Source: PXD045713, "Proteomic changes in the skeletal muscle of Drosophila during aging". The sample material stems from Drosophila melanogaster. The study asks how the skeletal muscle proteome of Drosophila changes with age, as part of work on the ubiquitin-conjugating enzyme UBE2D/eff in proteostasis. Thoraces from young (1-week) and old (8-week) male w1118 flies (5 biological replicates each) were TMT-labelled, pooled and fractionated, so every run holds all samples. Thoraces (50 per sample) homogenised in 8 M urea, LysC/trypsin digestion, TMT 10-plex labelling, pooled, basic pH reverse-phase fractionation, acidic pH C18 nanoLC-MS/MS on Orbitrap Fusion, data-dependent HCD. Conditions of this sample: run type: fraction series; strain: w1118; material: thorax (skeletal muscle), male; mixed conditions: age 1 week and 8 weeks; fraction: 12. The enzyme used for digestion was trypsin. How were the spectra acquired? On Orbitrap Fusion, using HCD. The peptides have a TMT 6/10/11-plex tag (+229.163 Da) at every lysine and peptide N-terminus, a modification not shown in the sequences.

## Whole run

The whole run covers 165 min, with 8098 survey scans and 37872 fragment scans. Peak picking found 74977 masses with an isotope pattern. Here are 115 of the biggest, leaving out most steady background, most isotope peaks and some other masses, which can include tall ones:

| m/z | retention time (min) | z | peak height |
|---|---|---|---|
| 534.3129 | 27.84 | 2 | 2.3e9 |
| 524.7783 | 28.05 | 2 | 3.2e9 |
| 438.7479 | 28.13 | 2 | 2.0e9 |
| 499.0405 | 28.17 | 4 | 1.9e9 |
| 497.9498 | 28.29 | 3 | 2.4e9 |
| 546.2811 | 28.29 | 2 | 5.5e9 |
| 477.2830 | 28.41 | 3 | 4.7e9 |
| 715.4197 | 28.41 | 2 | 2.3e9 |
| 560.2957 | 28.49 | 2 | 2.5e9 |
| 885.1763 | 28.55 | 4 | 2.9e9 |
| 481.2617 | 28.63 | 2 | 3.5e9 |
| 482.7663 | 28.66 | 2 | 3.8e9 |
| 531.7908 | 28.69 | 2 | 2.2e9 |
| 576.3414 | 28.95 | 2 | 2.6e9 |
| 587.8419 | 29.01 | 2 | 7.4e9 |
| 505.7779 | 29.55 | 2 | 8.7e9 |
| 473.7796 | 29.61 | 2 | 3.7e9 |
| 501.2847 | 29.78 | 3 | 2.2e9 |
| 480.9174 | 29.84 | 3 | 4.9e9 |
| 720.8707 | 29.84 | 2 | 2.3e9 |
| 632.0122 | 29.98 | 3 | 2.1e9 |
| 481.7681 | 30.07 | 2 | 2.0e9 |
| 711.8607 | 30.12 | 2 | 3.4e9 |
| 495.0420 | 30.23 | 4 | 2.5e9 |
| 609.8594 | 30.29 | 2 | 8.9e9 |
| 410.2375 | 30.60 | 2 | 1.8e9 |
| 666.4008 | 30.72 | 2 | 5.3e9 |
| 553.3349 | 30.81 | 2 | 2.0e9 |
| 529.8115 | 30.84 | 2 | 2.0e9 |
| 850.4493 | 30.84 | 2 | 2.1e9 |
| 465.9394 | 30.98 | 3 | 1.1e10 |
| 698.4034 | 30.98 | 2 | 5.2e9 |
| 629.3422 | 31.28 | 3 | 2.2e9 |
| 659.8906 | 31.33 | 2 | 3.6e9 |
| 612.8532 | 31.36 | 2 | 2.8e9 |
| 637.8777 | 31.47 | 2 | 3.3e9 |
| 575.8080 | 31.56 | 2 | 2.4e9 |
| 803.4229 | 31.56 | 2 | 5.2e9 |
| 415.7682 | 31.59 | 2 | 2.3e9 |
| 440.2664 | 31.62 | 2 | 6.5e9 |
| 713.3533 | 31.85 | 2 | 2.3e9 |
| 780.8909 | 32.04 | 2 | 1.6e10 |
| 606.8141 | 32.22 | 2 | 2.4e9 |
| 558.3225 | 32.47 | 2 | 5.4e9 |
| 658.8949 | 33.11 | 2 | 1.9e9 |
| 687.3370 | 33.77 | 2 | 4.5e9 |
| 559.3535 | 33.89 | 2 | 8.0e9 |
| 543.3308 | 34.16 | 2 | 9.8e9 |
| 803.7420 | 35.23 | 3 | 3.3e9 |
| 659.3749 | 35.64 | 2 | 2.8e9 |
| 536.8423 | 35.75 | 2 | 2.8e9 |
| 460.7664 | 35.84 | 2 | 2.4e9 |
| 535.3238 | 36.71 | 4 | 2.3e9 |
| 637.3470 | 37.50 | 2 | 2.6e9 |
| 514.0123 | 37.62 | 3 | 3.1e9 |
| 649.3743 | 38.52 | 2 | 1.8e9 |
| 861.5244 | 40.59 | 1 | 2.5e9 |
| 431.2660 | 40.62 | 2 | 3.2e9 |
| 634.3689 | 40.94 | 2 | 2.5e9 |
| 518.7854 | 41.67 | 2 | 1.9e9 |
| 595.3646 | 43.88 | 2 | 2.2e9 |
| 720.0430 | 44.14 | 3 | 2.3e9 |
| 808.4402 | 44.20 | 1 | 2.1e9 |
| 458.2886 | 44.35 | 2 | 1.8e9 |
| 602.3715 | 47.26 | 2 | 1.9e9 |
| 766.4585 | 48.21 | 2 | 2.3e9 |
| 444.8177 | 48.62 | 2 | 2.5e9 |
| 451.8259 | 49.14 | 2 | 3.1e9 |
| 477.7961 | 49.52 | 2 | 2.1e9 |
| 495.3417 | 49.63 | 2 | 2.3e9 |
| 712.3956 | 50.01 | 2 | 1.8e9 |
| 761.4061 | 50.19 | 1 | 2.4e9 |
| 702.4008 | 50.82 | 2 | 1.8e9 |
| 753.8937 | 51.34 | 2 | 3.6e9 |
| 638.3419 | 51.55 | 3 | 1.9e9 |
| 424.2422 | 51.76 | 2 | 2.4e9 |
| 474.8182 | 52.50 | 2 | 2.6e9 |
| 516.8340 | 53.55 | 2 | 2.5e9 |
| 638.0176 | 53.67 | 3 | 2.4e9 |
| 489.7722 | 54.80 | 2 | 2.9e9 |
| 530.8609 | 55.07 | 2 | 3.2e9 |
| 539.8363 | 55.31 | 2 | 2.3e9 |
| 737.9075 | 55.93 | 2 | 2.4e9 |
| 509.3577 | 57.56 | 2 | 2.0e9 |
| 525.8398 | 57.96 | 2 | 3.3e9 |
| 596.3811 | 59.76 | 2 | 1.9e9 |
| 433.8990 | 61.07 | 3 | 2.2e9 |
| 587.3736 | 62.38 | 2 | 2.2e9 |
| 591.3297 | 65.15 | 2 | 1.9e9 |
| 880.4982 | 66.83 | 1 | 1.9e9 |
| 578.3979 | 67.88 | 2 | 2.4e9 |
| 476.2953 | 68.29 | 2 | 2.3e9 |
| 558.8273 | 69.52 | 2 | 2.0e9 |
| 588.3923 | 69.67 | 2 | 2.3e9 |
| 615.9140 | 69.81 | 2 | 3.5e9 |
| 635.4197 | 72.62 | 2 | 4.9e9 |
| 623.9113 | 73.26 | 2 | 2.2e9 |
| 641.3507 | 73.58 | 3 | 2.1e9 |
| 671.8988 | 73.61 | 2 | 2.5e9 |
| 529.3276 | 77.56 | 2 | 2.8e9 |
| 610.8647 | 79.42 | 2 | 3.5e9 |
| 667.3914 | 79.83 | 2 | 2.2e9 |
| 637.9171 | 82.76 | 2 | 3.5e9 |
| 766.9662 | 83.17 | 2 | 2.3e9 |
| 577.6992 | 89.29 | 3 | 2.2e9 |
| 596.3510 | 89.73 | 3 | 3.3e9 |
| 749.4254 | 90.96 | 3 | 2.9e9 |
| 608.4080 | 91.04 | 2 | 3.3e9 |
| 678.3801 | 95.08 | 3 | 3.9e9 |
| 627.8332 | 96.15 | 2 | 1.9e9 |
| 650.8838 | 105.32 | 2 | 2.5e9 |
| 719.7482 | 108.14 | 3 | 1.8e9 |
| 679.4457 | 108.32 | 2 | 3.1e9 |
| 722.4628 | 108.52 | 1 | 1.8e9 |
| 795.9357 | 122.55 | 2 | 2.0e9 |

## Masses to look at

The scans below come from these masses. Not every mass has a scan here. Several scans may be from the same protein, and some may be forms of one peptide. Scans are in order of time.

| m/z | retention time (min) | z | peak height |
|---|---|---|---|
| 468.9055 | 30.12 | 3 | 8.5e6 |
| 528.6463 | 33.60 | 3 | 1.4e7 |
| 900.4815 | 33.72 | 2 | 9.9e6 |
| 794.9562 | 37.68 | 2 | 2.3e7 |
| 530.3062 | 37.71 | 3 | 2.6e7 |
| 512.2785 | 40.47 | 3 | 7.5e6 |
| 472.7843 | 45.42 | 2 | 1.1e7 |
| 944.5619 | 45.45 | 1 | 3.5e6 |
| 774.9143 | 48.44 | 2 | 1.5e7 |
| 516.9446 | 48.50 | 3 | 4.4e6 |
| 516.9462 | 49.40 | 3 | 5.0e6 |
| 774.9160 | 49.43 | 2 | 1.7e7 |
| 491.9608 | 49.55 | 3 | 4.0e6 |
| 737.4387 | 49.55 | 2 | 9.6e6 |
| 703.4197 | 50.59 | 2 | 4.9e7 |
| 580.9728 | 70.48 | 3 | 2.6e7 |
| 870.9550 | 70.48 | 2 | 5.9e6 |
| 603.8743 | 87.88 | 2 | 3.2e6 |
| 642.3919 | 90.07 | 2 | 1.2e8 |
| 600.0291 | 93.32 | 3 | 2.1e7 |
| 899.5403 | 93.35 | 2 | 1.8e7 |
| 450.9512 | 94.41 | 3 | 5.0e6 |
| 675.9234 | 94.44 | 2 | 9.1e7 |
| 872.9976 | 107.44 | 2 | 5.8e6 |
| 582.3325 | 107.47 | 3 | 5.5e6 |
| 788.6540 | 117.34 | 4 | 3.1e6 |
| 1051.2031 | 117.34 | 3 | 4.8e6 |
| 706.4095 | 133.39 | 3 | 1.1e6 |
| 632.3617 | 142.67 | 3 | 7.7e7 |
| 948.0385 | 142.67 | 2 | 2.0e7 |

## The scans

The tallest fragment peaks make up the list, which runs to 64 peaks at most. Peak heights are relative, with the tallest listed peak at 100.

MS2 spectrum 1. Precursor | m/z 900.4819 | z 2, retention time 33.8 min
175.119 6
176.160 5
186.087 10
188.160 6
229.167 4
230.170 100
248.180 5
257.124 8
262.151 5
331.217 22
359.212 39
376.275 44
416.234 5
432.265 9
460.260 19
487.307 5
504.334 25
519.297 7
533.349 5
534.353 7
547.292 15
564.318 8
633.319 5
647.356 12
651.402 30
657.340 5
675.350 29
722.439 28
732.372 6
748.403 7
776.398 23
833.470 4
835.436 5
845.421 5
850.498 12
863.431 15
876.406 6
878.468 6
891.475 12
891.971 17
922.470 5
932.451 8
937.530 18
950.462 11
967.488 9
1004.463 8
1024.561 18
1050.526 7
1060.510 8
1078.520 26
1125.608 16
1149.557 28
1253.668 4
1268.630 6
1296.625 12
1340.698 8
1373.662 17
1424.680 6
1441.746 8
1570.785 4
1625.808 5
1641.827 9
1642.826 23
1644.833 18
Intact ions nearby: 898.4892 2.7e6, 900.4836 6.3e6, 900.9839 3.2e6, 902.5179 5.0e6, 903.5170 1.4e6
Fragment annotation:
y1 +K	376.275
y2 +Q	504.334
y3 +F	651.402
y4 +A	722.439
y5 +Q	850.498
y6 +S	937.530
y7 +S	1024.561
y8 +T	1125.608
y9 +Q	1253.668
y10 +S	1340.698
y11 +T	1441.746
b1 +E	359.212
b2 +T	460.260
b3 +S	547.292
b4 +Q	675.350
b5 +T	776.398
b6 +S	863.431
b7 +S	950.462
b8 +Q	1078.520
b9 +A	1149.557
b10 +F	1296.625
b11 +Q	1424.680
y2-NH3	487.307
y5-NH3	833.470
b4-H2O	657.340
b6-H2O	845.421
b7-H2O	932.451
b8-H2O	1060.510
a1	331.217
a2	432.265
a3	519.297
a4	647.356
a5	748.403
a6	835.436
a7	922.470
a8	1050.526
a10	1268.630
p-H2O²⁺	891.475
p-NH3²⁺	891.971
intact tag	230.170
Proposed peptide: ETSQTSSQAFQK
Estimated confidence: 0.99
Protein: LD21067p (PAPLA1, Q9VLS7)

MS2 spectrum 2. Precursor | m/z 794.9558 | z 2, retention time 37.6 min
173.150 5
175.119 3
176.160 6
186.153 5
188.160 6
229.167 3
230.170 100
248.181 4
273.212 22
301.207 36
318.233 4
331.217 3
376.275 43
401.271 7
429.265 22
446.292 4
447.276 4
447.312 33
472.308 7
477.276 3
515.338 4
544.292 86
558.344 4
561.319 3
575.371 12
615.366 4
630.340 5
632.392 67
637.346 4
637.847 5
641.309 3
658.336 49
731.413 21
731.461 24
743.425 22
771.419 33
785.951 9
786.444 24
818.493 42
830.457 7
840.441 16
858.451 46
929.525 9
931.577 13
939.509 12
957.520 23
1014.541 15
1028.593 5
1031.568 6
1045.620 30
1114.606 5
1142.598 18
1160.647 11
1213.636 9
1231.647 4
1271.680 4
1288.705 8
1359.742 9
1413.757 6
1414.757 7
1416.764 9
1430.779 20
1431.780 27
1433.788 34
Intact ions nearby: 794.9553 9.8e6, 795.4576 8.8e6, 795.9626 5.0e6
Fragment annotation:
y1 +K	376.275
y2 +A	447.312
y3 +Q	575.371
y4 +G	632.392
y5 +V	731.461
y6 +S	818.493
y7 +L	931.577
y8 +N	1045.620
y9 +D	1160.647
y10 +Q	1288.705
b1 +A	301.207
b2 +Q	429.265
b3 +D	544.292
b4 +N	658.336
b5 +L	771.419
b6 +S	858.451
b7 +V	957.520
b8 +G	1014.541
b9 +Q	1142.598
b10 +A	1213.636
y3-NH3	558.344
y4-NH3	615.366
y8-NH3	1028.593
y10-NH3	1271.680
b4-NH3	641.309
b6-H2O	840.441
b7-H2O	939.509
a1	273.212
a2	401.271
a4	630.340
a5	743.425
a6	830.457
a7	929.525
a9	1114.606
p-H2O²⁺	785.951
p-NH3²⁺	786.444
intact tag	230.170
Proposed peptide: AQDNLSVGQAK
Estimated confidence: 0.99
Protein: Acetyl-CoA carboxylase, isoform A (Acc, A1Z784)

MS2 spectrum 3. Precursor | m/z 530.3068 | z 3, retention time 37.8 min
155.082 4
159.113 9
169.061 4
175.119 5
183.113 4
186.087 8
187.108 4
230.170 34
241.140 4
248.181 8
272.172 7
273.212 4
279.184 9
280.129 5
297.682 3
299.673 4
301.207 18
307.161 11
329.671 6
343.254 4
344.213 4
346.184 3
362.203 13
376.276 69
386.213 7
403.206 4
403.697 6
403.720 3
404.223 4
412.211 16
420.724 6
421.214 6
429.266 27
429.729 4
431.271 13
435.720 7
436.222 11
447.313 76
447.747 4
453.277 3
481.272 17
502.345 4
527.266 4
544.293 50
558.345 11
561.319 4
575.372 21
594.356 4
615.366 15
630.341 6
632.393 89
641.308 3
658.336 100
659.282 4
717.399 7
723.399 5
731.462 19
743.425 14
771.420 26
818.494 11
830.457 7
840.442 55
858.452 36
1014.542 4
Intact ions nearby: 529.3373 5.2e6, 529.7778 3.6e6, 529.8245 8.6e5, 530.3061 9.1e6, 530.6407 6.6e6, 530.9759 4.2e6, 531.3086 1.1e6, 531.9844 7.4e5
Same neutral mass as scan 2, in a different charge state and at about the same time. The peaks in common include scan 2's b6, b8, y1, y2, y3, y4, y5 and y6.
Fragment annotation:
y1 +K	376.276
y2 +A	447.313
y3 +Q	575.372
y4 +G	632.393
y5 +V	731.462
y6 +S	818.494
b1 +A	301.207
b2 +Q	429.266
b3 +D	544.293
b4 +N	658.336
b5 +L	771.420
b6 +S	858.452
b8 +VG	1014.542
y3-NH3	558.345
y4-NH3	615.366
b3-NH3	527.266
b4-NH3	641.308
b6-H2O	840.442
a1	273.212
a4	630.341
a5	743.425
a6	830.457
internal SV-CO	159.113
internal GQ	186.087
internal SV	187.108
intact tag	230.170
Proposed peptide: AQDNLSVGQAK
Estimated confidence: 0.99
Protein: Acetyl-CoA carboxylase, isoform A (Acc, A1Z784)

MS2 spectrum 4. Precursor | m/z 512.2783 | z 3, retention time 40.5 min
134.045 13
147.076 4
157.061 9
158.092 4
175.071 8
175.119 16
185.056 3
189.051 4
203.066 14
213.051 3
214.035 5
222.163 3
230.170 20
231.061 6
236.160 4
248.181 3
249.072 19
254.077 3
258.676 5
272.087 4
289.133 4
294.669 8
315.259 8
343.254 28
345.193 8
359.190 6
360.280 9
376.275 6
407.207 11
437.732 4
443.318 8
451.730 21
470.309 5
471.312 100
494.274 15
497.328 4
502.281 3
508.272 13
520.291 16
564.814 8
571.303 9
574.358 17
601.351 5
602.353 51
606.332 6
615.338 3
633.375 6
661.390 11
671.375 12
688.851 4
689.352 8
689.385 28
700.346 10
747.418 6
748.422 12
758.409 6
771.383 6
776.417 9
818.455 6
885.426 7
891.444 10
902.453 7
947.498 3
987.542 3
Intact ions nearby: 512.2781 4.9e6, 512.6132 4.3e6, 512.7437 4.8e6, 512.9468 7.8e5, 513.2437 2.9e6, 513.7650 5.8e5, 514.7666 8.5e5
Fragment annotation:
y1 +R	175.119
y3 +TM	407.207
y4 +L	520.291
y5 +I	633.375
y6 +N	747.418
y7 +A	818.455
y8 +E	947.498
b3²⁺ +SRD	294.669
b4²⁺ +E	359.190
b6 +AN	902.453
b6²⁺	451.730
b7²⁺ +I	508.272
b8²⁺ +L	564.814
b9²⁺ +T	615.338
y1-NH3	158.092
y2-NH3	289.133
y4-H2O	502.281
b3-NH3	571.303
b4-NH3	700.346
b5-NH3	771.383
b6-NH3	885.426
b9-H2O²⁺	606.332
intact tag	230.170
Proposed peptide: SRDEANILTMR
Estimated confidence: 0.99
Protein: Hillarin (Hil, Q0E908)

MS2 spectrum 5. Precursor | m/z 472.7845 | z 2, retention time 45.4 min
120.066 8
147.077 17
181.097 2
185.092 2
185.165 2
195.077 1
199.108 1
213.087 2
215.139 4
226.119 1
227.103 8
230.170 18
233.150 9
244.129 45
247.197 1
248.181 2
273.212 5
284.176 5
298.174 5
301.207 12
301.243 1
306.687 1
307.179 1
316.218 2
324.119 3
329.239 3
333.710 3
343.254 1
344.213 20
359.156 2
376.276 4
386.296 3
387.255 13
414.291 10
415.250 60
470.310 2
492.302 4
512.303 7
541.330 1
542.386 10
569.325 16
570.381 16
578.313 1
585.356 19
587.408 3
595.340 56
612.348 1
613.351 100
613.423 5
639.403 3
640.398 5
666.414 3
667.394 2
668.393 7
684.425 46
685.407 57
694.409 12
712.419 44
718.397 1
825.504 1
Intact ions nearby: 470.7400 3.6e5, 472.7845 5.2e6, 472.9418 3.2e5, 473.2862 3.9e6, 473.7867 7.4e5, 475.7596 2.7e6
Fragment annotation:
y1 +T	120.066
y2 +I	233.150
b1 +N	344.213
b2 +A	415.250
b3 +P	512.303
b4 +T	613.351
b5 +V	712.419
b6 +I	825.504
y2-H2O	215.139
b4-H2O	595.340
b5-H2O	694.409
a1	316.218
a2	387.255
a4	585.356
a5	684.425
internal PT-H2O	181.097
internal PT	199.108
internal PTV	298.174
intact tag	230.170
Proposed peptide: NAPTVIT
Estimated confidence: 0.99
Protein: Phosphoglucomutase 1 (Pgm1, Q9VUY9)

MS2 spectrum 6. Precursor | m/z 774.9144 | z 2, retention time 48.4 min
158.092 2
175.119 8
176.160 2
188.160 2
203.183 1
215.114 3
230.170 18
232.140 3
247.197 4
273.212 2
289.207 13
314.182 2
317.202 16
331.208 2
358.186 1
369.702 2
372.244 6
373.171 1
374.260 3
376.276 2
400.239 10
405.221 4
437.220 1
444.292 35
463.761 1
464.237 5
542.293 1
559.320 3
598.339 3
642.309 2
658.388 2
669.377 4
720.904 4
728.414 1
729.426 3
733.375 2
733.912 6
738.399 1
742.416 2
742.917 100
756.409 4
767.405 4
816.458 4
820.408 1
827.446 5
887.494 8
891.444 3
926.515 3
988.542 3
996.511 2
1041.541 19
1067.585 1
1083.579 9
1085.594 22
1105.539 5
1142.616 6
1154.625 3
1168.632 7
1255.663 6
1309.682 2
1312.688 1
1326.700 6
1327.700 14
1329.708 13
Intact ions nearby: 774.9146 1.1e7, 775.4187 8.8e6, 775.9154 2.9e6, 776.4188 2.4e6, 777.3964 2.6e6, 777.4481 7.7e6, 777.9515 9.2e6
Fragment annotation:
y1 +R	175.119
y2 +G	232.140
y3 +V	331.208
y4 +L	444.292
y5 +D	559.320
y6 +V	658.388
y7 +A	729.426
y8 +S	816.458
y9 +A	887.494
y10 +T	988.542
y11 +P	1085.594
b1 +S	317.202
b2 +M[+15.9949]	464.237
b5 +PTA	733.375
b6 +S	820.408
b7 +A	891.444
b9 +VD	1105.539
y1-NH3	158.092
y2-NH3	215.114
y3-NH3	314.182
y5-NH3	542.293
y11-H2O	1067.585
y12-CH4SO	1168.632
b2-CH4SO	400.239
b4-CH4SO	598.339
b5-CH4SO	669.377
b6-CH4SO	756.409
b7-CH4SO	827.446
b8-CH4SO	926.515
b9-CH4SO	1041.541
b10-CH4SO	1154.625
a1	289.207
p-CH4SO²⁺	742.917
internal SAVD	373.171
intact tag	230.170
Proposed peptide: SM[+15.9949]PTASAVDLVGR
Estimated confidence: 0.99
Protein: Phosphoglucomutase 1 (Pgm1, Q9VUY9)

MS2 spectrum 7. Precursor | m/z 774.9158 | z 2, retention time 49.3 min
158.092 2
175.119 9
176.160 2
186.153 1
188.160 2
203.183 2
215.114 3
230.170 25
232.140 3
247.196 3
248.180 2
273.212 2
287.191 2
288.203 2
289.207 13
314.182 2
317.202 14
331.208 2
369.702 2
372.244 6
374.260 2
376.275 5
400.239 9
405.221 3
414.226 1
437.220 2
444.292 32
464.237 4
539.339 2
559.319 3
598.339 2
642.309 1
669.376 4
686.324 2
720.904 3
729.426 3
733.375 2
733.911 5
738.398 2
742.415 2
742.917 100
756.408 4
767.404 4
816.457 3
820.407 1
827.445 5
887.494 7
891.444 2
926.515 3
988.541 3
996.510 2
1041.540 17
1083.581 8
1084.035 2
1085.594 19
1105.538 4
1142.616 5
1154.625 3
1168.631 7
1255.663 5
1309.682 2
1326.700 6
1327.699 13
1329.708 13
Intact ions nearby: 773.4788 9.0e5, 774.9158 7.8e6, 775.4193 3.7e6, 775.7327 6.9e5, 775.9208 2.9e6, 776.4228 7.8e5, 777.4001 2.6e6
Same precursor as scan 6. Shared peaks include scan 6's y3, y4, y5, y7, y8, y9, y10 and y11.
Fragment annotation:
y1 +R	175.119
y2 +G	232.140
y3 +V	331.208
y4 +L	444.292
y5 +D	559.319
y7 +AV	729.426
y8 +S	816.457
y9 +A	887.494
y10 +T	988.541
y11 +P	1085.594
b1 +S	317.202
b2 +M[+15.9949]	464.237
b5 +PTA	733.375
b6 +S	820.407
b7 +A	891.444
b9 +VD	1105.538
y1-NH3	158.092
y2-NH3	215.114
y3-NH3	314.182
y12-CH4SO	1168.631
b2-CH4SO	400.239
b4-CH4SO	598.339
b5-CH4SO	669.376
b6-CH4SO	756.408
b7-CH4SO	827.445
b8-CH4SO	926.515
b9-CH4SO	1041.540
b10-CH4SO	1154.625
a1	289.207
p-CH4SO²⁺	742.917
intact tag	230.170
Proposed peptide: SM[+15.9949]PTASAVDLVGR
Estimated confidence: 0.99
Protein: Phosphoglucomutase 1 (Pgm1, Q9VUY9)

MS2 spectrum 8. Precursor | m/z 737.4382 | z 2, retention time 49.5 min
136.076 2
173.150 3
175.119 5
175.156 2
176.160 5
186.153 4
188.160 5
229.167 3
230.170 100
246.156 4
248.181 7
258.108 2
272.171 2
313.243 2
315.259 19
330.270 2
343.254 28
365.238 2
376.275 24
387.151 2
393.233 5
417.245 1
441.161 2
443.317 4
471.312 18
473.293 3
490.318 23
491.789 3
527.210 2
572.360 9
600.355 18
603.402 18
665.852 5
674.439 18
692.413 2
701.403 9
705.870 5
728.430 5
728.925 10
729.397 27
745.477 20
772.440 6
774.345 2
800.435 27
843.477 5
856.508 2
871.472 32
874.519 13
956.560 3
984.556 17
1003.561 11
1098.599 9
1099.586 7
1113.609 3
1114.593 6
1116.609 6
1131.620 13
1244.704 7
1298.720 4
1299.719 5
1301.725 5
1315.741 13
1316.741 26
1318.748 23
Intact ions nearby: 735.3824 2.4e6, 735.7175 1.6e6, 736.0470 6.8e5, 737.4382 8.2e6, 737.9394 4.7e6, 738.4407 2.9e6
Fragment annotation:
y1 +K	376.275
y2 +N	490.318
y3 +L	603.402
y4 +A	674.439
y5 +A	745.477
y6 +E	874.519
y7 +E	1003.561
y8 +Q	1131.620
b1 +L	343.254
b2 +Q	471.312
b3 +E	600.355
b4 +E	729.397
b5 +A	800.435
b6 +A	871.472
b7 +L	984.556
b8 +N	1098.599
y2-NH3	473.293
y6-H2O	856.508
y8-H2O	1113.609
y8-NH3	1114.593
a1	315.259
a2	443.317
a3	572.360
a4	701.403
a5	772.440
a6	843.477
a7	956.560
p-H2O²⁺	728.430
p-NH3²⁺	728.925
internal QE	258.108
internal QEE	387.151
intact tag	230.170
Proposed peptide: LQEEAALNK
Estimated confidence: 0.99
Protein: Transport and Golgi organization protein 1 (Tango1, Q9VMA7)

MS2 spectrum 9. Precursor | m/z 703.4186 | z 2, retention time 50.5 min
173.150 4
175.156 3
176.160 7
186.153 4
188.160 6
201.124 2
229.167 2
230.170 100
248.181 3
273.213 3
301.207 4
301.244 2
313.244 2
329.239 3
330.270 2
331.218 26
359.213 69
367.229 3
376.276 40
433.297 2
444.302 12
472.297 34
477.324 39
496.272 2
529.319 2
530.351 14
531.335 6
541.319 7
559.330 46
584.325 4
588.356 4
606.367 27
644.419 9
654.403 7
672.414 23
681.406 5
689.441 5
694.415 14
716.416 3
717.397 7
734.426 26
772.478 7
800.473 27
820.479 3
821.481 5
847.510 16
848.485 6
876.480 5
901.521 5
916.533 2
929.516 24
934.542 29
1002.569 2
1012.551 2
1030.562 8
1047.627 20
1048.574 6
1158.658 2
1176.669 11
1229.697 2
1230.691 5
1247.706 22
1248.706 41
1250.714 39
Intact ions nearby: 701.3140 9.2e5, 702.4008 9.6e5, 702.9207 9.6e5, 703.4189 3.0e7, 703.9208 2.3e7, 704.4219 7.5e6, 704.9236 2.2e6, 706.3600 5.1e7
Fragment annotation:
y1 +K	376.276
y2 +T	477.324
y3 +E	606.367
y4 +Q	734.426
y5 +L	847.510
y6 +S	934.542
y7 +L	1047.627
b1 +E	359.213
b2 +L	472.297
b3 +S	559.330
b4 +L	672.414
b5 +Q	800.473
b6 +E	929.516
b7 +T	1030.562
y3-H2O	588.356
y4-H2O	716.416
y4-NH3	717.397
y6-H2O	916.533
b3-H2O	541.319
b4-H2O	654.403
b7-H2O	1012.551
a1	331.218
a2	444.302
a3	531.335
a4	644.419
a5	772.478
a6	901.521
a7	1002.569
p-H2O²⁺	694.415
internal LS	201.124
intact tag	230.170
Proposed peptide: ELSLQETK
Estimated confidence: 0.99
Protein: Transport and Golgi organization protein 1 (Tango1, Q9VMA7)

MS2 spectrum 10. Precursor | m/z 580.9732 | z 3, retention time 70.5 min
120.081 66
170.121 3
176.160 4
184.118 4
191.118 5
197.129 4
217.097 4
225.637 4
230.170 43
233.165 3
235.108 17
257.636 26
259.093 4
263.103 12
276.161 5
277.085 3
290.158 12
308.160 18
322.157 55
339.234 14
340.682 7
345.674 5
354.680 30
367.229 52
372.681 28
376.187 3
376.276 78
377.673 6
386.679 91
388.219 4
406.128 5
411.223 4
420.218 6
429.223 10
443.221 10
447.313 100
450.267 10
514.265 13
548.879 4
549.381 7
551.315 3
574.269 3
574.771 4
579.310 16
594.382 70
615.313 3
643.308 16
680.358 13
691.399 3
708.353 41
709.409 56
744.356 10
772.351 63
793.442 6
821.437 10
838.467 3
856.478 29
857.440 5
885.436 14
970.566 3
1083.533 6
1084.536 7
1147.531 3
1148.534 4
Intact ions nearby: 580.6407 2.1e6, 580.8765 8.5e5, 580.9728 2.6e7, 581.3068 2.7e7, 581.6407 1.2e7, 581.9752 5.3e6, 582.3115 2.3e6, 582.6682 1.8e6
Fragment annotation:
y1 +K	376.276
y2 +A	447.313
y3 +F	594.382
y4 +D	709.409
y5 +F	856.478
b1 +H	367.229
b1²⁺	184.118
b2 +M[+15.9949]	514.265
b2²⁺	257.636
b3 +E	643.308
b3²⁺	322.157
b4 +E	772.351
b4²⁺	386.679
b5 +I	885.436
b5²⁺	443.221
b7 +FD	1147.531
b7²⁺	574.269
y4-H2O	691.399
y5-H2O	838.467
b2-CH4SO	450.267
b3-CH4SO	579.310
b4-CH4SO	708.353
b4-H2O²⁺	377.673
b5-CH4SO	821.437
b7-CH4SO	1083.533
a1	339.234
a3	615.313
a4	744.356
a5	857.440
internal FD-CO	235.108
internal EE	259.093
internal FD	263.103
internal M[+15.9949]E	277.085
internal IFD	376.187
internal M[+15.9949]EE	406.128
F immonium	120.081
intact tag	230.170
b7²⁺ isotope	574.771
b7-CH4SO isotope	1084.536
b7 isotope	1148.534
Proposed peptide: HM[+15.9949]EEIFDFAK
Estimated confidence: 0.99
Protein: Phosphoglucomutase 1 (Pgm1, Q9VUY9)

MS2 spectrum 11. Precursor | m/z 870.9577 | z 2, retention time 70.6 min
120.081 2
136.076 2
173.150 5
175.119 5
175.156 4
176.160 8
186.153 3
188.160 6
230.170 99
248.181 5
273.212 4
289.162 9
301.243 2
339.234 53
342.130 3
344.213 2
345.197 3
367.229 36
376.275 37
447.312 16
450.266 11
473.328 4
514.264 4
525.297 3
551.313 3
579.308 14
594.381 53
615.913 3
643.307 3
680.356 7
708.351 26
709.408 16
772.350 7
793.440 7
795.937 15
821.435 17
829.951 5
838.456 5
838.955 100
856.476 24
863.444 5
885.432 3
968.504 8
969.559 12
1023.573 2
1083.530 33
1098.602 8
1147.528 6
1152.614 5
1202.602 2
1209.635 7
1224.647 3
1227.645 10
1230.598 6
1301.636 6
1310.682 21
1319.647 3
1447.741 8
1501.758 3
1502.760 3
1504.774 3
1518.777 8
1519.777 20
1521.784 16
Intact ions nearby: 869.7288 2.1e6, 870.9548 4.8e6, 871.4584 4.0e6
The same neutral mass as scan 10, in a different charge state and at about the same time. Shared peaks include scan 10's b4, b5, b7, y1, y2, y3, y4 and y5.
Fragment annotation:
y1 +K	376.275
y2 +A	447.312
y3 +F	594.381
y4 +D	709.408
y5 +F	856.476
y6 +I	969.559
y7 +E	1098.602
y8 +E	1227.645
b1 +H	367.229
b2 +M[+15.9949]	514.264
b3 +E	643.307
b4 +E	772.350
b5 +I	885.432
b7 +FD	1147.528
y8-H2O	1209.635
y9-CH4SO	1310.682
b2-CH4SO	450.266
b3-CH4SO	579.308
b4-CH4SO	708.351
b5-CH4SO	821.435
b6-CH4SO	968.504
b7-CH4SO	1083.530
b8-CH4SO	1230.598
b9-CH4SO	1301.636
a1	339.234
p-CH4SO²⁺	838.955
F immonium	120.081
intact tag	230.170
Proposed peptide: HM[+15.9949]EEIFDFAK
Estimated confidence: 0.99
Protein: Phosphoglucomutase 1 (Pgm1, Q9VUY9)

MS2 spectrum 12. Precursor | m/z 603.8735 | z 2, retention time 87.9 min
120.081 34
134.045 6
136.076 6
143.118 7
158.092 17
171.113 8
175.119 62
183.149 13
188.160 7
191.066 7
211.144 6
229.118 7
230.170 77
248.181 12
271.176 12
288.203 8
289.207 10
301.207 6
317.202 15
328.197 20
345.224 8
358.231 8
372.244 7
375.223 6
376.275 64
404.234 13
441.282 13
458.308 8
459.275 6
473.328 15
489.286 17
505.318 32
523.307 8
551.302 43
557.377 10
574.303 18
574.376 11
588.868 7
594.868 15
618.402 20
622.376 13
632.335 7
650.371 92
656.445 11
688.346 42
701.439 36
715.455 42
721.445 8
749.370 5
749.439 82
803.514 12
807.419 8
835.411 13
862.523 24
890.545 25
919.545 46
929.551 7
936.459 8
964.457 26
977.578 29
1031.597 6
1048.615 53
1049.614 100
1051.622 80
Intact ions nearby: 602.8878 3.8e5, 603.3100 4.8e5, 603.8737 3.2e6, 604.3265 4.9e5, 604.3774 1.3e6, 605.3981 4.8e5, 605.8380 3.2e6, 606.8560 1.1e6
Fragment annotation:
y1 +R	175.119
y2 +L	288.203
y3 +G	345.224
y4 +L	458.308
y5 +V	557.377
y6 +V	656.445
y7 +F	803.514
y8 +S	890.545
b1 +S	317.202
b2 +S	404.234
b3 +F	551.302
b4 +V	650.371
b5 +V	749.439
b6 +L	862.523
b7 +G	919.545
y1-NH3	158.092
y2-NH3	271.176
y3-NH3	328.197
y4-NH3	441.282
a1	289.207
a3	523.307
a4	622.376
a5	721.445
p-H2O²⁺	594.868
internal LG-CO	143.118
internal LG	171.113
F immonium	120.081
intact tag	230.170
Proposed peptide: SSFVVLGLR
Estimated confidence: 0.99
Protein: Peroxisomal leader peptide-processing protease (Dmel\CG3589, Q9W106)

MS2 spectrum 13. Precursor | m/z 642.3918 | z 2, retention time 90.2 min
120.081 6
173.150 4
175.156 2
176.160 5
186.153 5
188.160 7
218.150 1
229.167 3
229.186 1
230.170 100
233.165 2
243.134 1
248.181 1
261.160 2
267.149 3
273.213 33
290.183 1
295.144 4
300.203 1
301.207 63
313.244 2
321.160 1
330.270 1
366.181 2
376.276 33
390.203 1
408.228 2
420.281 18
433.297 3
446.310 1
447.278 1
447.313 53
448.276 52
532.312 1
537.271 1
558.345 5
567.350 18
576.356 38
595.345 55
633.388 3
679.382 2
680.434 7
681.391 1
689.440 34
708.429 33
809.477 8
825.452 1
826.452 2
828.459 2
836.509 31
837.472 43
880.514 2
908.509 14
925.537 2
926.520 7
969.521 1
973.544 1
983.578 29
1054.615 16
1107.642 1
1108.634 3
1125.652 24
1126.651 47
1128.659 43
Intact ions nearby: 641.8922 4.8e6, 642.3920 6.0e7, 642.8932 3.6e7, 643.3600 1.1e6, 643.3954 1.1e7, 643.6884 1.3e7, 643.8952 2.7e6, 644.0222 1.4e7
Fragment annotation:
y1 +K	376.276
y2 +A	447.313
y3 +E	576.356
y4 +L	689.440
y5 +F	836.509
y6 +F	983.578
b1 +A	301.207
b2 +F	448.276
b3 +F	595.345
b4 +L	708.429
b5 +E	837.472
b6 +A	908.509
y3-H2O	558.345
a1	273.213
a2	420.281
a3	567.350
a4	680.434
a5	809.477
a6	880.514
p-H2O²⁺	633.388
internal FL-CO	233.165
internal LE	243.134
internal FL	261.160
internal FF-CO	267.149
internal FF	295.144
internal FLE	390.203
internal FFL	408.228
internal FFLE	537.271
F immonium	120.081
intact tag	230.170
Proposed peptide: AFFLEAK
Estimated confidence: 0.99
Protein: Acyl-CoA synthetase X3 (Acsx3, Q9VDU1)

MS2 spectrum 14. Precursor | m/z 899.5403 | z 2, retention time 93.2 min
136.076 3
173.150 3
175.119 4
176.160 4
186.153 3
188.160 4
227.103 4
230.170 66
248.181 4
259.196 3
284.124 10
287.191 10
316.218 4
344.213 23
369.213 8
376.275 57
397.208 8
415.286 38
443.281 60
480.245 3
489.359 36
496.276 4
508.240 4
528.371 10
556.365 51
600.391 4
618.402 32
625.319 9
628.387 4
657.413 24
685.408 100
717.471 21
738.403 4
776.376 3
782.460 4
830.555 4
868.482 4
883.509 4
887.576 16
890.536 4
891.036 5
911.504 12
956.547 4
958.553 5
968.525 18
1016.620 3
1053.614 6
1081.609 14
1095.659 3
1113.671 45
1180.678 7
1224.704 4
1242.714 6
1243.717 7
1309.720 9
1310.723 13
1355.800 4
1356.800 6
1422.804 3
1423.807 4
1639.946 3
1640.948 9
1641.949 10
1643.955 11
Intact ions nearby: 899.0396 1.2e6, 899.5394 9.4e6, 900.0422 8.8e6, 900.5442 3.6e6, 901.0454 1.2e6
Fragment annotation:
y1 +K	376.275
y2 +I	489.359
y3 +E	618.402
y4 +V	717.471
y5 +I	830.555
y6 +G	887.576
y7 +E	1016.620
y8 +P	1113.671
y9 +E	1242.714
y10 +L	1355.800
b1 +G	287.191
b2 +G	344.213
b3 +V	443.281
b4 +L	556.365
b5 +E	685.408
b6 +P	782.460
b7 +E	911.504
b8 +G	968.525
b9 +I	1081.609
b10 +V	1180.678
b11 +E	1309.720
b12 +I	1422.804
y3-H2O	600.391
y8-H2O	1095.659
y9-H2O	1224.704
a1	259.196
a2	316.218
a3	415.286
a4	528.371
a5	657.413
a7	883.509
a9	1053.614
p-H2O²⁺	890.536
internal EP	227.103
internal PEG	284.124
internal PEGI	397.208
internal PEGIV	496.276
internal PEGIVE	625.319
intact tag	230.170
p-H2O²⁺ isotope	891.036
y9 isotope	1243.717
b11 isotope	1310.723
y10 isotope	1356.800
b12 isotope	1423.807
Proposed peptide: GGVLEPEGIVEIK
Estimated confidence: 0.99
Protein: Acetyl-CoA carboxylase, isoform A (Acc, A1Z784)

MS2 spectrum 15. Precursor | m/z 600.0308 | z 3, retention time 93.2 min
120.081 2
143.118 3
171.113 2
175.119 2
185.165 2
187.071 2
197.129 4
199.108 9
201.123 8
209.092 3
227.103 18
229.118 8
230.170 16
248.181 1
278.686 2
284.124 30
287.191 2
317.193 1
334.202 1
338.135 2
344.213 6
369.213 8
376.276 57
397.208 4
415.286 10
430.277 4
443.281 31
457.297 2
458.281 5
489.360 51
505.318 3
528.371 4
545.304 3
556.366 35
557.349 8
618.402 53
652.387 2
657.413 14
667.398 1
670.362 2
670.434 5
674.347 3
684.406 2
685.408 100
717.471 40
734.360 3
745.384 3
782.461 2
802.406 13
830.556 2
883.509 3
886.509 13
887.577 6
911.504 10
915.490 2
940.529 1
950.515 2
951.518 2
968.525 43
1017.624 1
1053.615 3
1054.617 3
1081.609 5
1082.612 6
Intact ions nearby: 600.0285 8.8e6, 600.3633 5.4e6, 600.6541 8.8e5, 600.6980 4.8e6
Same neutral mass as scan 14, in a different charge state and at about the same time. Shared peaks include scan 14's b8, b9, y1, y2, y3, y4, y5 and y6.
Fragment annotation:
y1 +K	376.276
y2 +I	489.360
y3 +E	618.402
y4 +V	717.471
y5 +I	830.556
y6 +G	887.577
b1 +G	287.191
b2 +G	344.213
b3 +V	443.281
b4 +L	556.366
b5 +E	685.408
b6 +P	782.461
b7 +E	911.504
b8 +G	968.525
b9 +I	1081.609
b5-H2O	667.398
b8-H2O	950.515
a3	415.286
a4	528.371
a5	657.413
a7	883.509
a8	940.529
a9	1053.615
internal GI-CO	143.118
internal GI	171.113
internal EG	187.071
internal EP-CO	199.108
internal VE-CO	201.123
internal EP-H2O	209.092
internal EP	227.103
internal VE	229.118
internal PEG	284.124
internal PEGI	397.208
intact tag	230.170
b8-H2O isotope	951.518
a9 isotope	1054.617
b9 isotope	1082.612
Proposed peptide: GGVLEPEGIVEIK
Estimated confidence: 0.99
Protein: Acetyl-CoA carboxylase, isoform A (Acc, A1Z784)

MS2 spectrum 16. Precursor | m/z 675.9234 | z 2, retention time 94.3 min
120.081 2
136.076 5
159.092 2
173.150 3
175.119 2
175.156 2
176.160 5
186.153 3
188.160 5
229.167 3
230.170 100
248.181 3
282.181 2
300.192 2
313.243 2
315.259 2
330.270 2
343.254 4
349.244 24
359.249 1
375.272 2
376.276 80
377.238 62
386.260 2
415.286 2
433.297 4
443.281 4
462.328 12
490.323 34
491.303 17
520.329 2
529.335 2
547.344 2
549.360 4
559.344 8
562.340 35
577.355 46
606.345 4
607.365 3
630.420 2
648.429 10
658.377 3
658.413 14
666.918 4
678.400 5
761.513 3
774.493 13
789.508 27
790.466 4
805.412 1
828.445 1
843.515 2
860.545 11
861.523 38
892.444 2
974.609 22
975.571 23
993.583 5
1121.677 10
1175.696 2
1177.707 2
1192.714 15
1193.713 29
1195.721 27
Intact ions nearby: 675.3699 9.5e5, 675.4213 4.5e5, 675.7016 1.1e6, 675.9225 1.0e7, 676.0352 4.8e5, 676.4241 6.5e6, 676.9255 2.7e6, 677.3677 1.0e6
Fragment annotation:
y1 +K	376.276
y2 +D	491.303
y3 +A	562.340
y5 +VI	774.493
y6 +S	861.523
y7 +I	974.609
b1 +F	377.238
b2 +I	490.323
b3 +S	577.355
b5 +VI	789.508
b6 +A	860.545
b7 +D	975.571
y1-NH3	359.249
y6-H2O	843.515
b3-H2O	559.344
b4-H2O	658.413
a1	349.244
a2	462.328
a3	549.360
a5	761.513
p-H2O²⁺	666.918
internal ISV-H2O	282.181
internal ISV	300.192
F immonium	120.081
intact tag	230.170
Proposed peptide: FISVIADK
Estimated confidence: 0.99
Protein: Lysophospholipid acyltransferase 5 (nes, Q9VVX5)

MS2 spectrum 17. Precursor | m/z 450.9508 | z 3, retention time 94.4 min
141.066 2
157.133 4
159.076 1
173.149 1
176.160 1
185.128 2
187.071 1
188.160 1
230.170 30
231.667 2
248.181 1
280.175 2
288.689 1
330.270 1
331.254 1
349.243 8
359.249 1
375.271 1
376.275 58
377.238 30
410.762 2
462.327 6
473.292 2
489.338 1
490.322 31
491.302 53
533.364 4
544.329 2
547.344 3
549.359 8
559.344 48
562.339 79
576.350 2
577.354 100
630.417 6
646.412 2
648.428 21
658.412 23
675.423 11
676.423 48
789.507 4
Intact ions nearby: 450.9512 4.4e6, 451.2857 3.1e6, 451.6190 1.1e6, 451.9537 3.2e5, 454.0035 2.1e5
Same neutral mass as scan 16, at another charge and at about the same time. Recurring here: scan 16's b1, b2, b3, b5, y1, y2 and y3.
Fragment annotation:
y1 +K	376.275
y2 +D	491.302
y3 +A	562.339
y4 +I	675.423
b1 +F	377.238
b2 +I	490.322
b3 +S	577.354
b4 +V	676.423
b5 +I	789.507
y1-NH3	359.249
y2-H2O	473.292
y3-H2O	544.329
b3-H2O	559.344
b4-H2O	658.412
a1	349.243
a2	462.327
a3	549.359
a4	648.428
internal IA-CO	157.133
internal AD-CO	159.076
internal IA	185.128
internal AD	187.071
intact tag	230.170
Proposed peptide: FISVIADK
Estimated confidence: 0.99
Protein: Lysophospholipid acyltransferase 5 (nes, Q9VVX5)

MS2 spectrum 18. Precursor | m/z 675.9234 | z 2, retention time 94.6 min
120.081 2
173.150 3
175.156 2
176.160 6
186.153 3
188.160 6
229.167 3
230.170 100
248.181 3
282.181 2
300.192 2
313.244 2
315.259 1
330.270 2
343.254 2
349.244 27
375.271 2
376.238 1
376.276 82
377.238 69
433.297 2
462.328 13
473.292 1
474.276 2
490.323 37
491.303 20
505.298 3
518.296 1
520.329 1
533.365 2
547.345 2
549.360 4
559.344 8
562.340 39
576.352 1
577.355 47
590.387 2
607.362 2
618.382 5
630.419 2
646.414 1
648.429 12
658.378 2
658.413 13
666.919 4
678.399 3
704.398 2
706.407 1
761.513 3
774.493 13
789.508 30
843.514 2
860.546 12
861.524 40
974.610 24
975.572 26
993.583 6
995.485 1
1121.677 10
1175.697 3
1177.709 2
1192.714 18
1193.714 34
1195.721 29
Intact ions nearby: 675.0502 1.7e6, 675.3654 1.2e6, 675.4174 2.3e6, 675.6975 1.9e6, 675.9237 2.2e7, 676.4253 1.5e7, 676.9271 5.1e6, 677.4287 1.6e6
Same precursor as scan 16 and at about the same time. The peaks in common include that scan's b6, b7, y1, y2, y3, y5, y6 and y7.
Fragment annotation:
y1 +K	376.276
y2 +D	491.303
y3 +A	562.340
y5 +VI	774.493
y6 +S	861.524
y7 +I	974.610
b1 +F	377.238
b2 +I	490.323
b3 +S	577.355
b5 +VI	789.508
b6 +A	860.546
b7 +D	975.572
y2-H2O	473.292
y2-NH3	474.276
y6-H2O	843.514
b3-H2O	559.344
b4-H2O	658.413
a1	349.244
a2	462.328
a3	549.360
a5	761.513
p-H2O²⁺	666.919
internal ISV-H2O	282.181
internal ISV	300.192
F immonium	120.081
intact tag	230.170
Proposed peptide: FISVIADK
Estimated confidence: 0.99
Protein: Lysophospholipid acyltransferase 5 (nes, Q9VVX5)

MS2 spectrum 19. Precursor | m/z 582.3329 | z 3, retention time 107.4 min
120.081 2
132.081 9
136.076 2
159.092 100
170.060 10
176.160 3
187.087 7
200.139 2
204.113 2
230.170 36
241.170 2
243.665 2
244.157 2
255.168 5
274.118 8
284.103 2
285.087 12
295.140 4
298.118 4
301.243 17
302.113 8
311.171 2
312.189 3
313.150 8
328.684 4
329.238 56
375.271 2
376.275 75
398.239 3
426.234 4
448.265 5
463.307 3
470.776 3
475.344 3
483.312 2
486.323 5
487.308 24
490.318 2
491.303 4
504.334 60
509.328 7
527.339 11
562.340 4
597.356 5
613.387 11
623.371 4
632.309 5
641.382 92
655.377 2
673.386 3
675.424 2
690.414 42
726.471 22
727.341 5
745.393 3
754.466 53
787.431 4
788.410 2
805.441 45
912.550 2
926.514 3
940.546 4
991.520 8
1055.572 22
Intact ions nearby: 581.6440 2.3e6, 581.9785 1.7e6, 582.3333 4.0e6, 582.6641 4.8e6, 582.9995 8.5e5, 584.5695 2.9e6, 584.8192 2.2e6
Fragment annotation:
y1 +K	376.275
y2 +Q	504.334
y3 +W	690.414
y4 +D	805.441
y5 +W	991.520
b1 +V	329.238
b3 +PT	527.339
b4 +N	641.382
b5 +L	754.466
b6 +W	940.546
b7 +D	1055.572
y2-H2O	486.323
y2-NH3	487.308
y2-NH3²⁺	244.157
y3-NH3	673.386
y4-H2O	787.431
y4-NH3	788.410
b3-H2O	509.328
b4-H2O	623.371
a1	301.243
a4	613.387
a5	726.471
a6	912.550
internal WD-CO	274.118
internal PTN-H2O	295.140
internal WD	302.113
internal PTN	313.150
internal PTNL	426.234
internal PTNLWD	727.341
W immonium	159.092
intact tag	230.170
Proposed peptide: VPTNLWDWQK
Estimated confidence: 0.99
Protein: Ribonucleoside-diphosphate reductase large subunit (RnrL, P48591)

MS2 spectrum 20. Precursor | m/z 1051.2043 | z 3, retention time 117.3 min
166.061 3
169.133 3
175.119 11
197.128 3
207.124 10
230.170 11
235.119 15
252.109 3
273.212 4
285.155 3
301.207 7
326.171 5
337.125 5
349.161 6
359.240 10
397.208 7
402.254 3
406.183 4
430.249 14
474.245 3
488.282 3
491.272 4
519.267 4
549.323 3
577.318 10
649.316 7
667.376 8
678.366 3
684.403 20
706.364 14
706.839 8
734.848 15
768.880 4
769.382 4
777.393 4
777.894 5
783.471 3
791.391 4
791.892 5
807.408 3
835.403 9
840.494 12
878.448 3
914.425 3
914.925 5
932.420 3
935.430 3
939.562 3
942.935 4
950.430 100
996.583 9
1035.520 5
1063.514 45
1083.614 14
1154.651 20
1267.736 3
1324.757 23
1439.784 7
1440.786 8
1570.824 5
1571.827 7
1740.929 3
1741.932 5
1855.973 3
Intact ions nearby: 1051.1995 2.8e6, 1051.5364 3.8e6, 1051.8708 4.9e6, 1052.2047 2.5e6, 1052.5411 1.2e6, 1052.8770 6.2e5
Fragment annotation:
y1 +R	175.119
y3 +AL	359.240
y4 +E	488.282
y6 +PV	684.403
y7 +V	783.471
y8 +G	840.494
y9 +V	939.562
y10 +G	996.583
y11 +S	1083.614
y12 +A	1154.651
y13 +I	1267.736
y14 +G	1324.757
y15 +D	1439.784
y16 +M	1570.824
y18 +GL	1740.929
b1 +A	301.207
b2 +E	430.249
b3 +F	577.318
b4 +E	706.364
b5 +E	835.403
b6 +D	950.430
b7 +L	1063.514
b9²⁺ +PH	649.316
b11²⁺ +NG	734.848
b12²⁺ +L	791.391
b14²⁺ +MD	914.425
b15²⁺ +G	942.935
y6-NH3	667.376
b6-H2O	932.420
a1	273.212
a2	402.254
a3	549.323
a4	678.366
a5	807.408
a7	1035.520
internal VP-CO	169.133
internal VP	197.128
internal PH-CO	207.124
internal PH	235.119
internal HN	252.109
internal NGL	285.155
internal DLP	326.171
internal PHN	349.161
internal PVEA	397.208
internal PHNG	406.183
internal PHNGL	519.267
intact tag	230.170
b12²⁺ isotope	791.892
b14²⁺ isotope	914.925
y15 isotope	1440.786
y16 isotope	1571.827
y18 isotope	1741.932
Proposed peptide: AEFEEDLPHNGLMDGIASGVGVPVEALR
Estimated confidence: 0.99
Protein: Lysophospholipid acyltransferase 5 (nes, Q9VVX5)

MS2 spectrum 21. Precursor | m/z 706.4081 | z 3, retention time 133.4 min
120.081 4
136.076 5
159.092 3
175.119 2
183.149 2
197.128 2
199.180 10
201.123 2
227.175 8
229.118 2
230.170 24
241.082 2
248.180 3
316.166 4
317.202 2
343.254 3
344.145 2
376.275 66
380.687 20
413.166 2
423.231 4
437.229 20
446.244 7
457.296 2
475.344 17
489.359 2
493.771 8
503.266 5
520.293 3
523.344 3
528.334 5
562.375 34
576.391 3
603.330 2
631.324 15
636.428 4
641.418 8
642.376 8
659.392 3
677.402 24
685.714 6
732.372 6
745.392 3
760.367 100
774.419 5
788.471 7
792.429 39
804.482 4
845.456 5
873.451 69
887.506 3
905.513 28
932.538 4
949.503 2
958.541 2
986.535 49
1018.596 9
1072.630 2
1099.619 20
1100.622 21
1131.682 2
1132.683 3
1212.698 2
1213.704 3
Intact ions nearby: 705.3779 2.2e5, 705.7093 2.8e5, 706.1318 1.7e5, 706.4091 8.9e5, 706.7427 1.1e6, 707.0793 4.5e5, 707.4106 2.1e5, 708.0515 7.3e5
Fragment annotation:
y1 +K	376.275
y2 +V	475.344
y3 +S	562.375
y4 +D	677.402
y5 +D	792.429
y6 +L	905.513
y7 +I	1018.596
y8 +L	1131.682
b1 +S	317.202
b2 +E	446.244
b3 +G	503.266
b4 +Q	631.324
b5 +E	760.367
b6 +I	873.451
b7 +L	986.535
b8 +L	1099.619
b9 +I	1212.698
y4-H2O	659.392
y5-H2O	774.419
y6-H2O	887.506
a4	603.330
a5	732.372
a6	845.456
a7	958.541
internal IL-CO	199.180
internal LD-CO	201.123
internal IL	227.175
internal LD	229.118
internal LDD	344.145
intact tag	230.170
b8 isotope	1100.622
y8 isotope	1132.683
b9 isotope	1213.704
Proposed peptide: SEGQEILLILDDSVK
Estimated confidence: 0.99
Protein: APC-like, isoform A (Apc, Q9VAS9)

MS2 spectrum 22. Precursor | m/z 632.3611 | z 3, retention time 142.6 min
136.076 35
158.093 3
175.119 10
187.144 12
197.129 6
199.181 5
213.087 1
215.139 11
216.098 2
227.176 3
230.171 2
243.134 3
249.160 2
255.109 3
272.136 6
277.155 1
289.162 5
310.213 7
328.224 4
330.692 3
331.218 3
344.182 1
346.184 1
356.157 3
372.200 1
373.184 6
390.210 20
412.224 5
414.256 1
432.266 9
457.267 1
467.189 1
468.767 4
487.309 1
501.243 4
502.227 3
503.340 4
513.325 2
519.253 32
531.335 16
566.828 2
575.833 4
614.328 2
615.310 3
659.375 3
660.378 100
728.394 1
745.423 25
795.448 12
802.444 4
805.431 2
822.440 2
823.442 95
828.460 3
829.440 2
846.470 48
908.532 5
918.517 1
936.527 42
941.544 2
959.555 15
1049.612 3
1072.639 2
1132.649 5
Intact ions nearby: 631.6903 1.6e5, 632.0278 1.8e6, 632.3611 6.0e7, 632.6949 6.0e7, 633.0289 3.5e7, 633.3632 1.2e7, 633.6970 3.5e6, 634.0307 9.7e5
Fragment annotation:
y1 +R	175.119
y2 +N	289.162
y3 +T	390.210
y4 +E	519.253
y6 +LL	745.423
y7 +T	846.470
y8 +I	959.555
y9 +L	1072.639
b1 +T	331.218
b2 +T	432.266
b3 +V	531.335
b4 +E	660.378
b5 +Y	823.442
b6 +L	936.527
b7 +I	1049.612
y1-NH3	158.093
y2-NH3	272.136
y3-H2O	372.200
y3-NH3	373.184
y4-H2O	501.243
y4-NH3	502.227
y5-H2O	614.328
y5-NH3	615.310
y6-NH3	728.394
y7-H2O	828.460
y7-NH3	829.440
y8-H2O	941.544
b2-H2O	414.256
b3-H2O	513.325
b5-H2O	805.431
b6-H2O	918.517
b8-H2O	1132.649
a3	503.340
a5	795.448
a6	908.532
internal IT-CO	187.144
internal IT-H2O	197.129
internal LI-CO	199.181
internal IT	215.139
internal TN	216.098
internal LI	227.176
internal LE	243.134
internal YL-CO	249.160
internal YL	277.155
internal LIT-H2O	310.213
internal LIT	328.224
internal LET	344.182
internal TLLE	457.267
Y immonium	136.076
intact tag	230.171
Proposed peptide: TTVEYLITLLETNR
Estimated confidence: 0.99
Protein: Acetyl-CoA carboxylase, isoform A (Acc, A1Z784)

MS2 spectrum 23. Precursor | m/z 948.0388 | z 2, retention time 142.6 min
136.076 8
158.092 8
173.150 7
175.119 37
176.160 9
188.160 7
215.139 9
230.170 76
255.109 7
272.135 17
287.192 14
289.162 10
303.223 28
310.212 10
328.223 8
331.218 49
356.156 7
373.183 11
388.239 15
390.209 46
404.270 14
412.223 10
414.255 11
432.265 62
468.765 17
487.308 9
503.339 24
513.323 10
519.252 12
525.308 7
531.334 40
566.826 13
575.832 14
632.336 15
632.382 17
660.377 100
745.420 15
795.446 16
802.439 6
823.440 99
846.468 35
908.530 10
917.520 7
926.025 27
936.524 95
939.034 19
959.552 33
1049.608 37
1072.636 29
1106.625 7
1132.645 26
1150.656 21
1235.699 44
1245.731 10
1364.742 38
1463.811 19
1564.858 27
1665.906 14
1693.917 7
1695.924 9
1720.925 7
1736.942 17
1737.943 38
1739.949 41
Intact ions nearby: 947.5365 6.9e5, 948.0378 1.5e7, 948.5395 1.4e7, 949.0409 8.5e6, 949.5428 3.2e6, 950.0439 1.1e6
Same neutral mass as scan 22, in a different charge state and at about the same time. Shared peaks include scan 22's y1, y2, y3, y4, y6, y7, y8 and y9.
Fragment annotation:
y1 +R	175.119
y2 +N	289.162
y3 +T	390.209
y4 +E	519.252
y5 +L	632.336
y6 +L	745.420
y7 +T	846.468
y8 +I	959.552
y9 +L	1072.636
y10 +Y	1235.699
y11 +E	1364.742
y12 +V	1463.811
y13 +T	1564.858
b1 +T	331.218
b2 +T	432.265
b3 +V	531.334
b4 +E	660.377
b5 +Y	823.440
b6 +L	936.524
b7 +I	1049.608
b8 +T	1150.656
y1-NH3	158.092
y2-NH3	272.135
y3-NH3	373.183
b2-H2O	414.255
b3-H2O	513.323
b8-H2O	1132.645
b9-H2O	1245.731
a1	303.223
a2	404.270
a3	503.339
a4	632.382
a5	795.446
a6	908.530
p-H2O²⁺	939.034
internal IT	215.139
internal LIT-H2O	310.212
internal LIT	328.223
Y immonium	136.076
intact tag	230.170
Proposed peptide: TTVEYLITLLETNR
Estimated confidence: 0.99
Protein: Acetyl-CoA carboxylase, isoform A (Acc, A1Z784)

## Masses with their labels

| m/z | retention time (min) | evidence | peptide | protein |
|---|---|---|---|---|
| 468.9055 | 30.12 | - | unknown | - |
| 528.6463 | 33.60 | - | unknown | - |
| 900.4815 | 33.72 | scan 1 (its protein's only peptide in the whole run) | ETSQTSSQAFQK | PAPLA1 (rests on one peptide) |
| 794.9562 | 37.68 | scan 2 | AQDNLSVGQAK | Acc |
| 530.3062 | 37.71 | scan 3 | AQDNLSVGQAK | Acc |
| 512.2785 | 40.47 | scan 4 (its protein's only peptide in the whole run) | SRDEANILTMR | Hil (rests on one peptide) |
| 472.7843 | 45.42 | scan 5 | NAPTVIT | Pgm1 |
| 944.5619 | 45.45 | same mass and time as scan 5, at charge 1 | NAPTVIT | Pgm1 |
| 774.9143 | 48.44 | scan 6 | SM[+15.9949]PTASAVDLVGR | Pgm1 |
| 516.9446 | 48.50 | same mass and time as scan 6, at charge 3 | SM[+15.9949]PTASAVDLVGR | Pgm1 |
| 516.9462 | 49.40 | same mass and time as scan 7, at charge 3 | SM[+15.9949]PTASAVDLVGR | Pgm1 |
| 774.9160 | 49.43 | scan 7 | SM[+15.9949]PTASAVDLVGR | Pgm1 |
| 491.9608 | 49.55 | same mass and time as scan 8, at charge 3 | LQEEAALNK | Tango1 |
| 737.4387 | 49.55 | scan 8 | LQEEAALNK | Tango1 |
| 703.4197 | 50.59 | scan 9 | ELSLQETK | Tango1 |
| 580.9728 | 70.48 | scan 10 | HM[+15.9949]EEIFDFAK | Pgm1 |
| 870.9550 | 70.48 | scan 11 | HM[+15.9949]EEIFDFAK | Pgm1 |
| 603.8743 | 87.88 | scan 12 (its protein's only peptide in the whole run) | SSFVVLGLR | Peroxisomal leader peptide-processing protease (Q9W106) (rests on one peptide) |
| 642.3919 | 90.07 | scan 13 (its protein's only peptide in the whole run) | AFFLEAK | Acsx3 (rests on one peptide) |
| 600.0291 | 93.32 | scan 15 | GGVLEPEGIVEIK | Acc |
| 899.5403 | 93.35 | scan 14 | GGVLEPEGIVEIK | Acc |
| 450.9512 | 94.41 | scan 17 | FISVIADK | nes |
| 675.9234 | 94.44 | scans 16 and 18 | FISVIADK | nes |
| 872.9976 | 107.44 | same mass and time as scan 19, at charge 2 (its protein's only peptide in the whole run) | VPTNLWDWQK | RnrL (rests on one peptide) |
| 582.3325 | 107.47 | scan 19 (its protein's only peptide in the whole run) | VPTNLWDWQK | RnrL (rests on one peptide) |
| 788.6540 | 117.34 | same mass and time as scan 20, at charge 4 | AEFEEDLPHNGLMDGIASGVGVPVEALR | nes |
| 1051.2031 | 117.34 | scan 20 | AEFEEDLPHNGLMDGIASGVGVPVEALR | nes |
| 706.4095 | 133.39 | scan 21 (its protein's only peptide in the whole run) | SEGQEILLILDDSVK | Apc (rests on one peptide) |
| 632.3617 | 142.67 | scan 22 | TTVEYLITLLETNR | Acc |
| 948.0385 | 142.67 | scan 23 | TTVEYLITLLETNR | Acc |

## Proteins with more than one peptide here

- Scans 2, 3, 14, 15, 22 and 23: 3 peptides of Acetyl-CoA carboxylase, isoform A (Acc, A1Z784). These scans cover residues 726-739, 2246-2258 and 2368-2378 of its 2482 residues.
- Scans 5, 6, 7, 10 and 11: 3 peptides of Phosphoglucomutase 1 (Pgm1, Q9VUY9). These scans cover residues 195-204, 334-346 and 554-560 of its 560 residues.
- Scans 8 and 9: 2 peptides of Transport and Golgi organization protein 1 (Tango1, Q9VMA7). These scans cover residues 526-534 and 1152-1159 of its 1430 residues.
- Scans 16, 17, 18 and 20: 2 peptides of Lysophospholipid acyltransferase 5 (nes, Q9VVX5). These scans cover residues 2-29 and 47-54 of its 497 residues.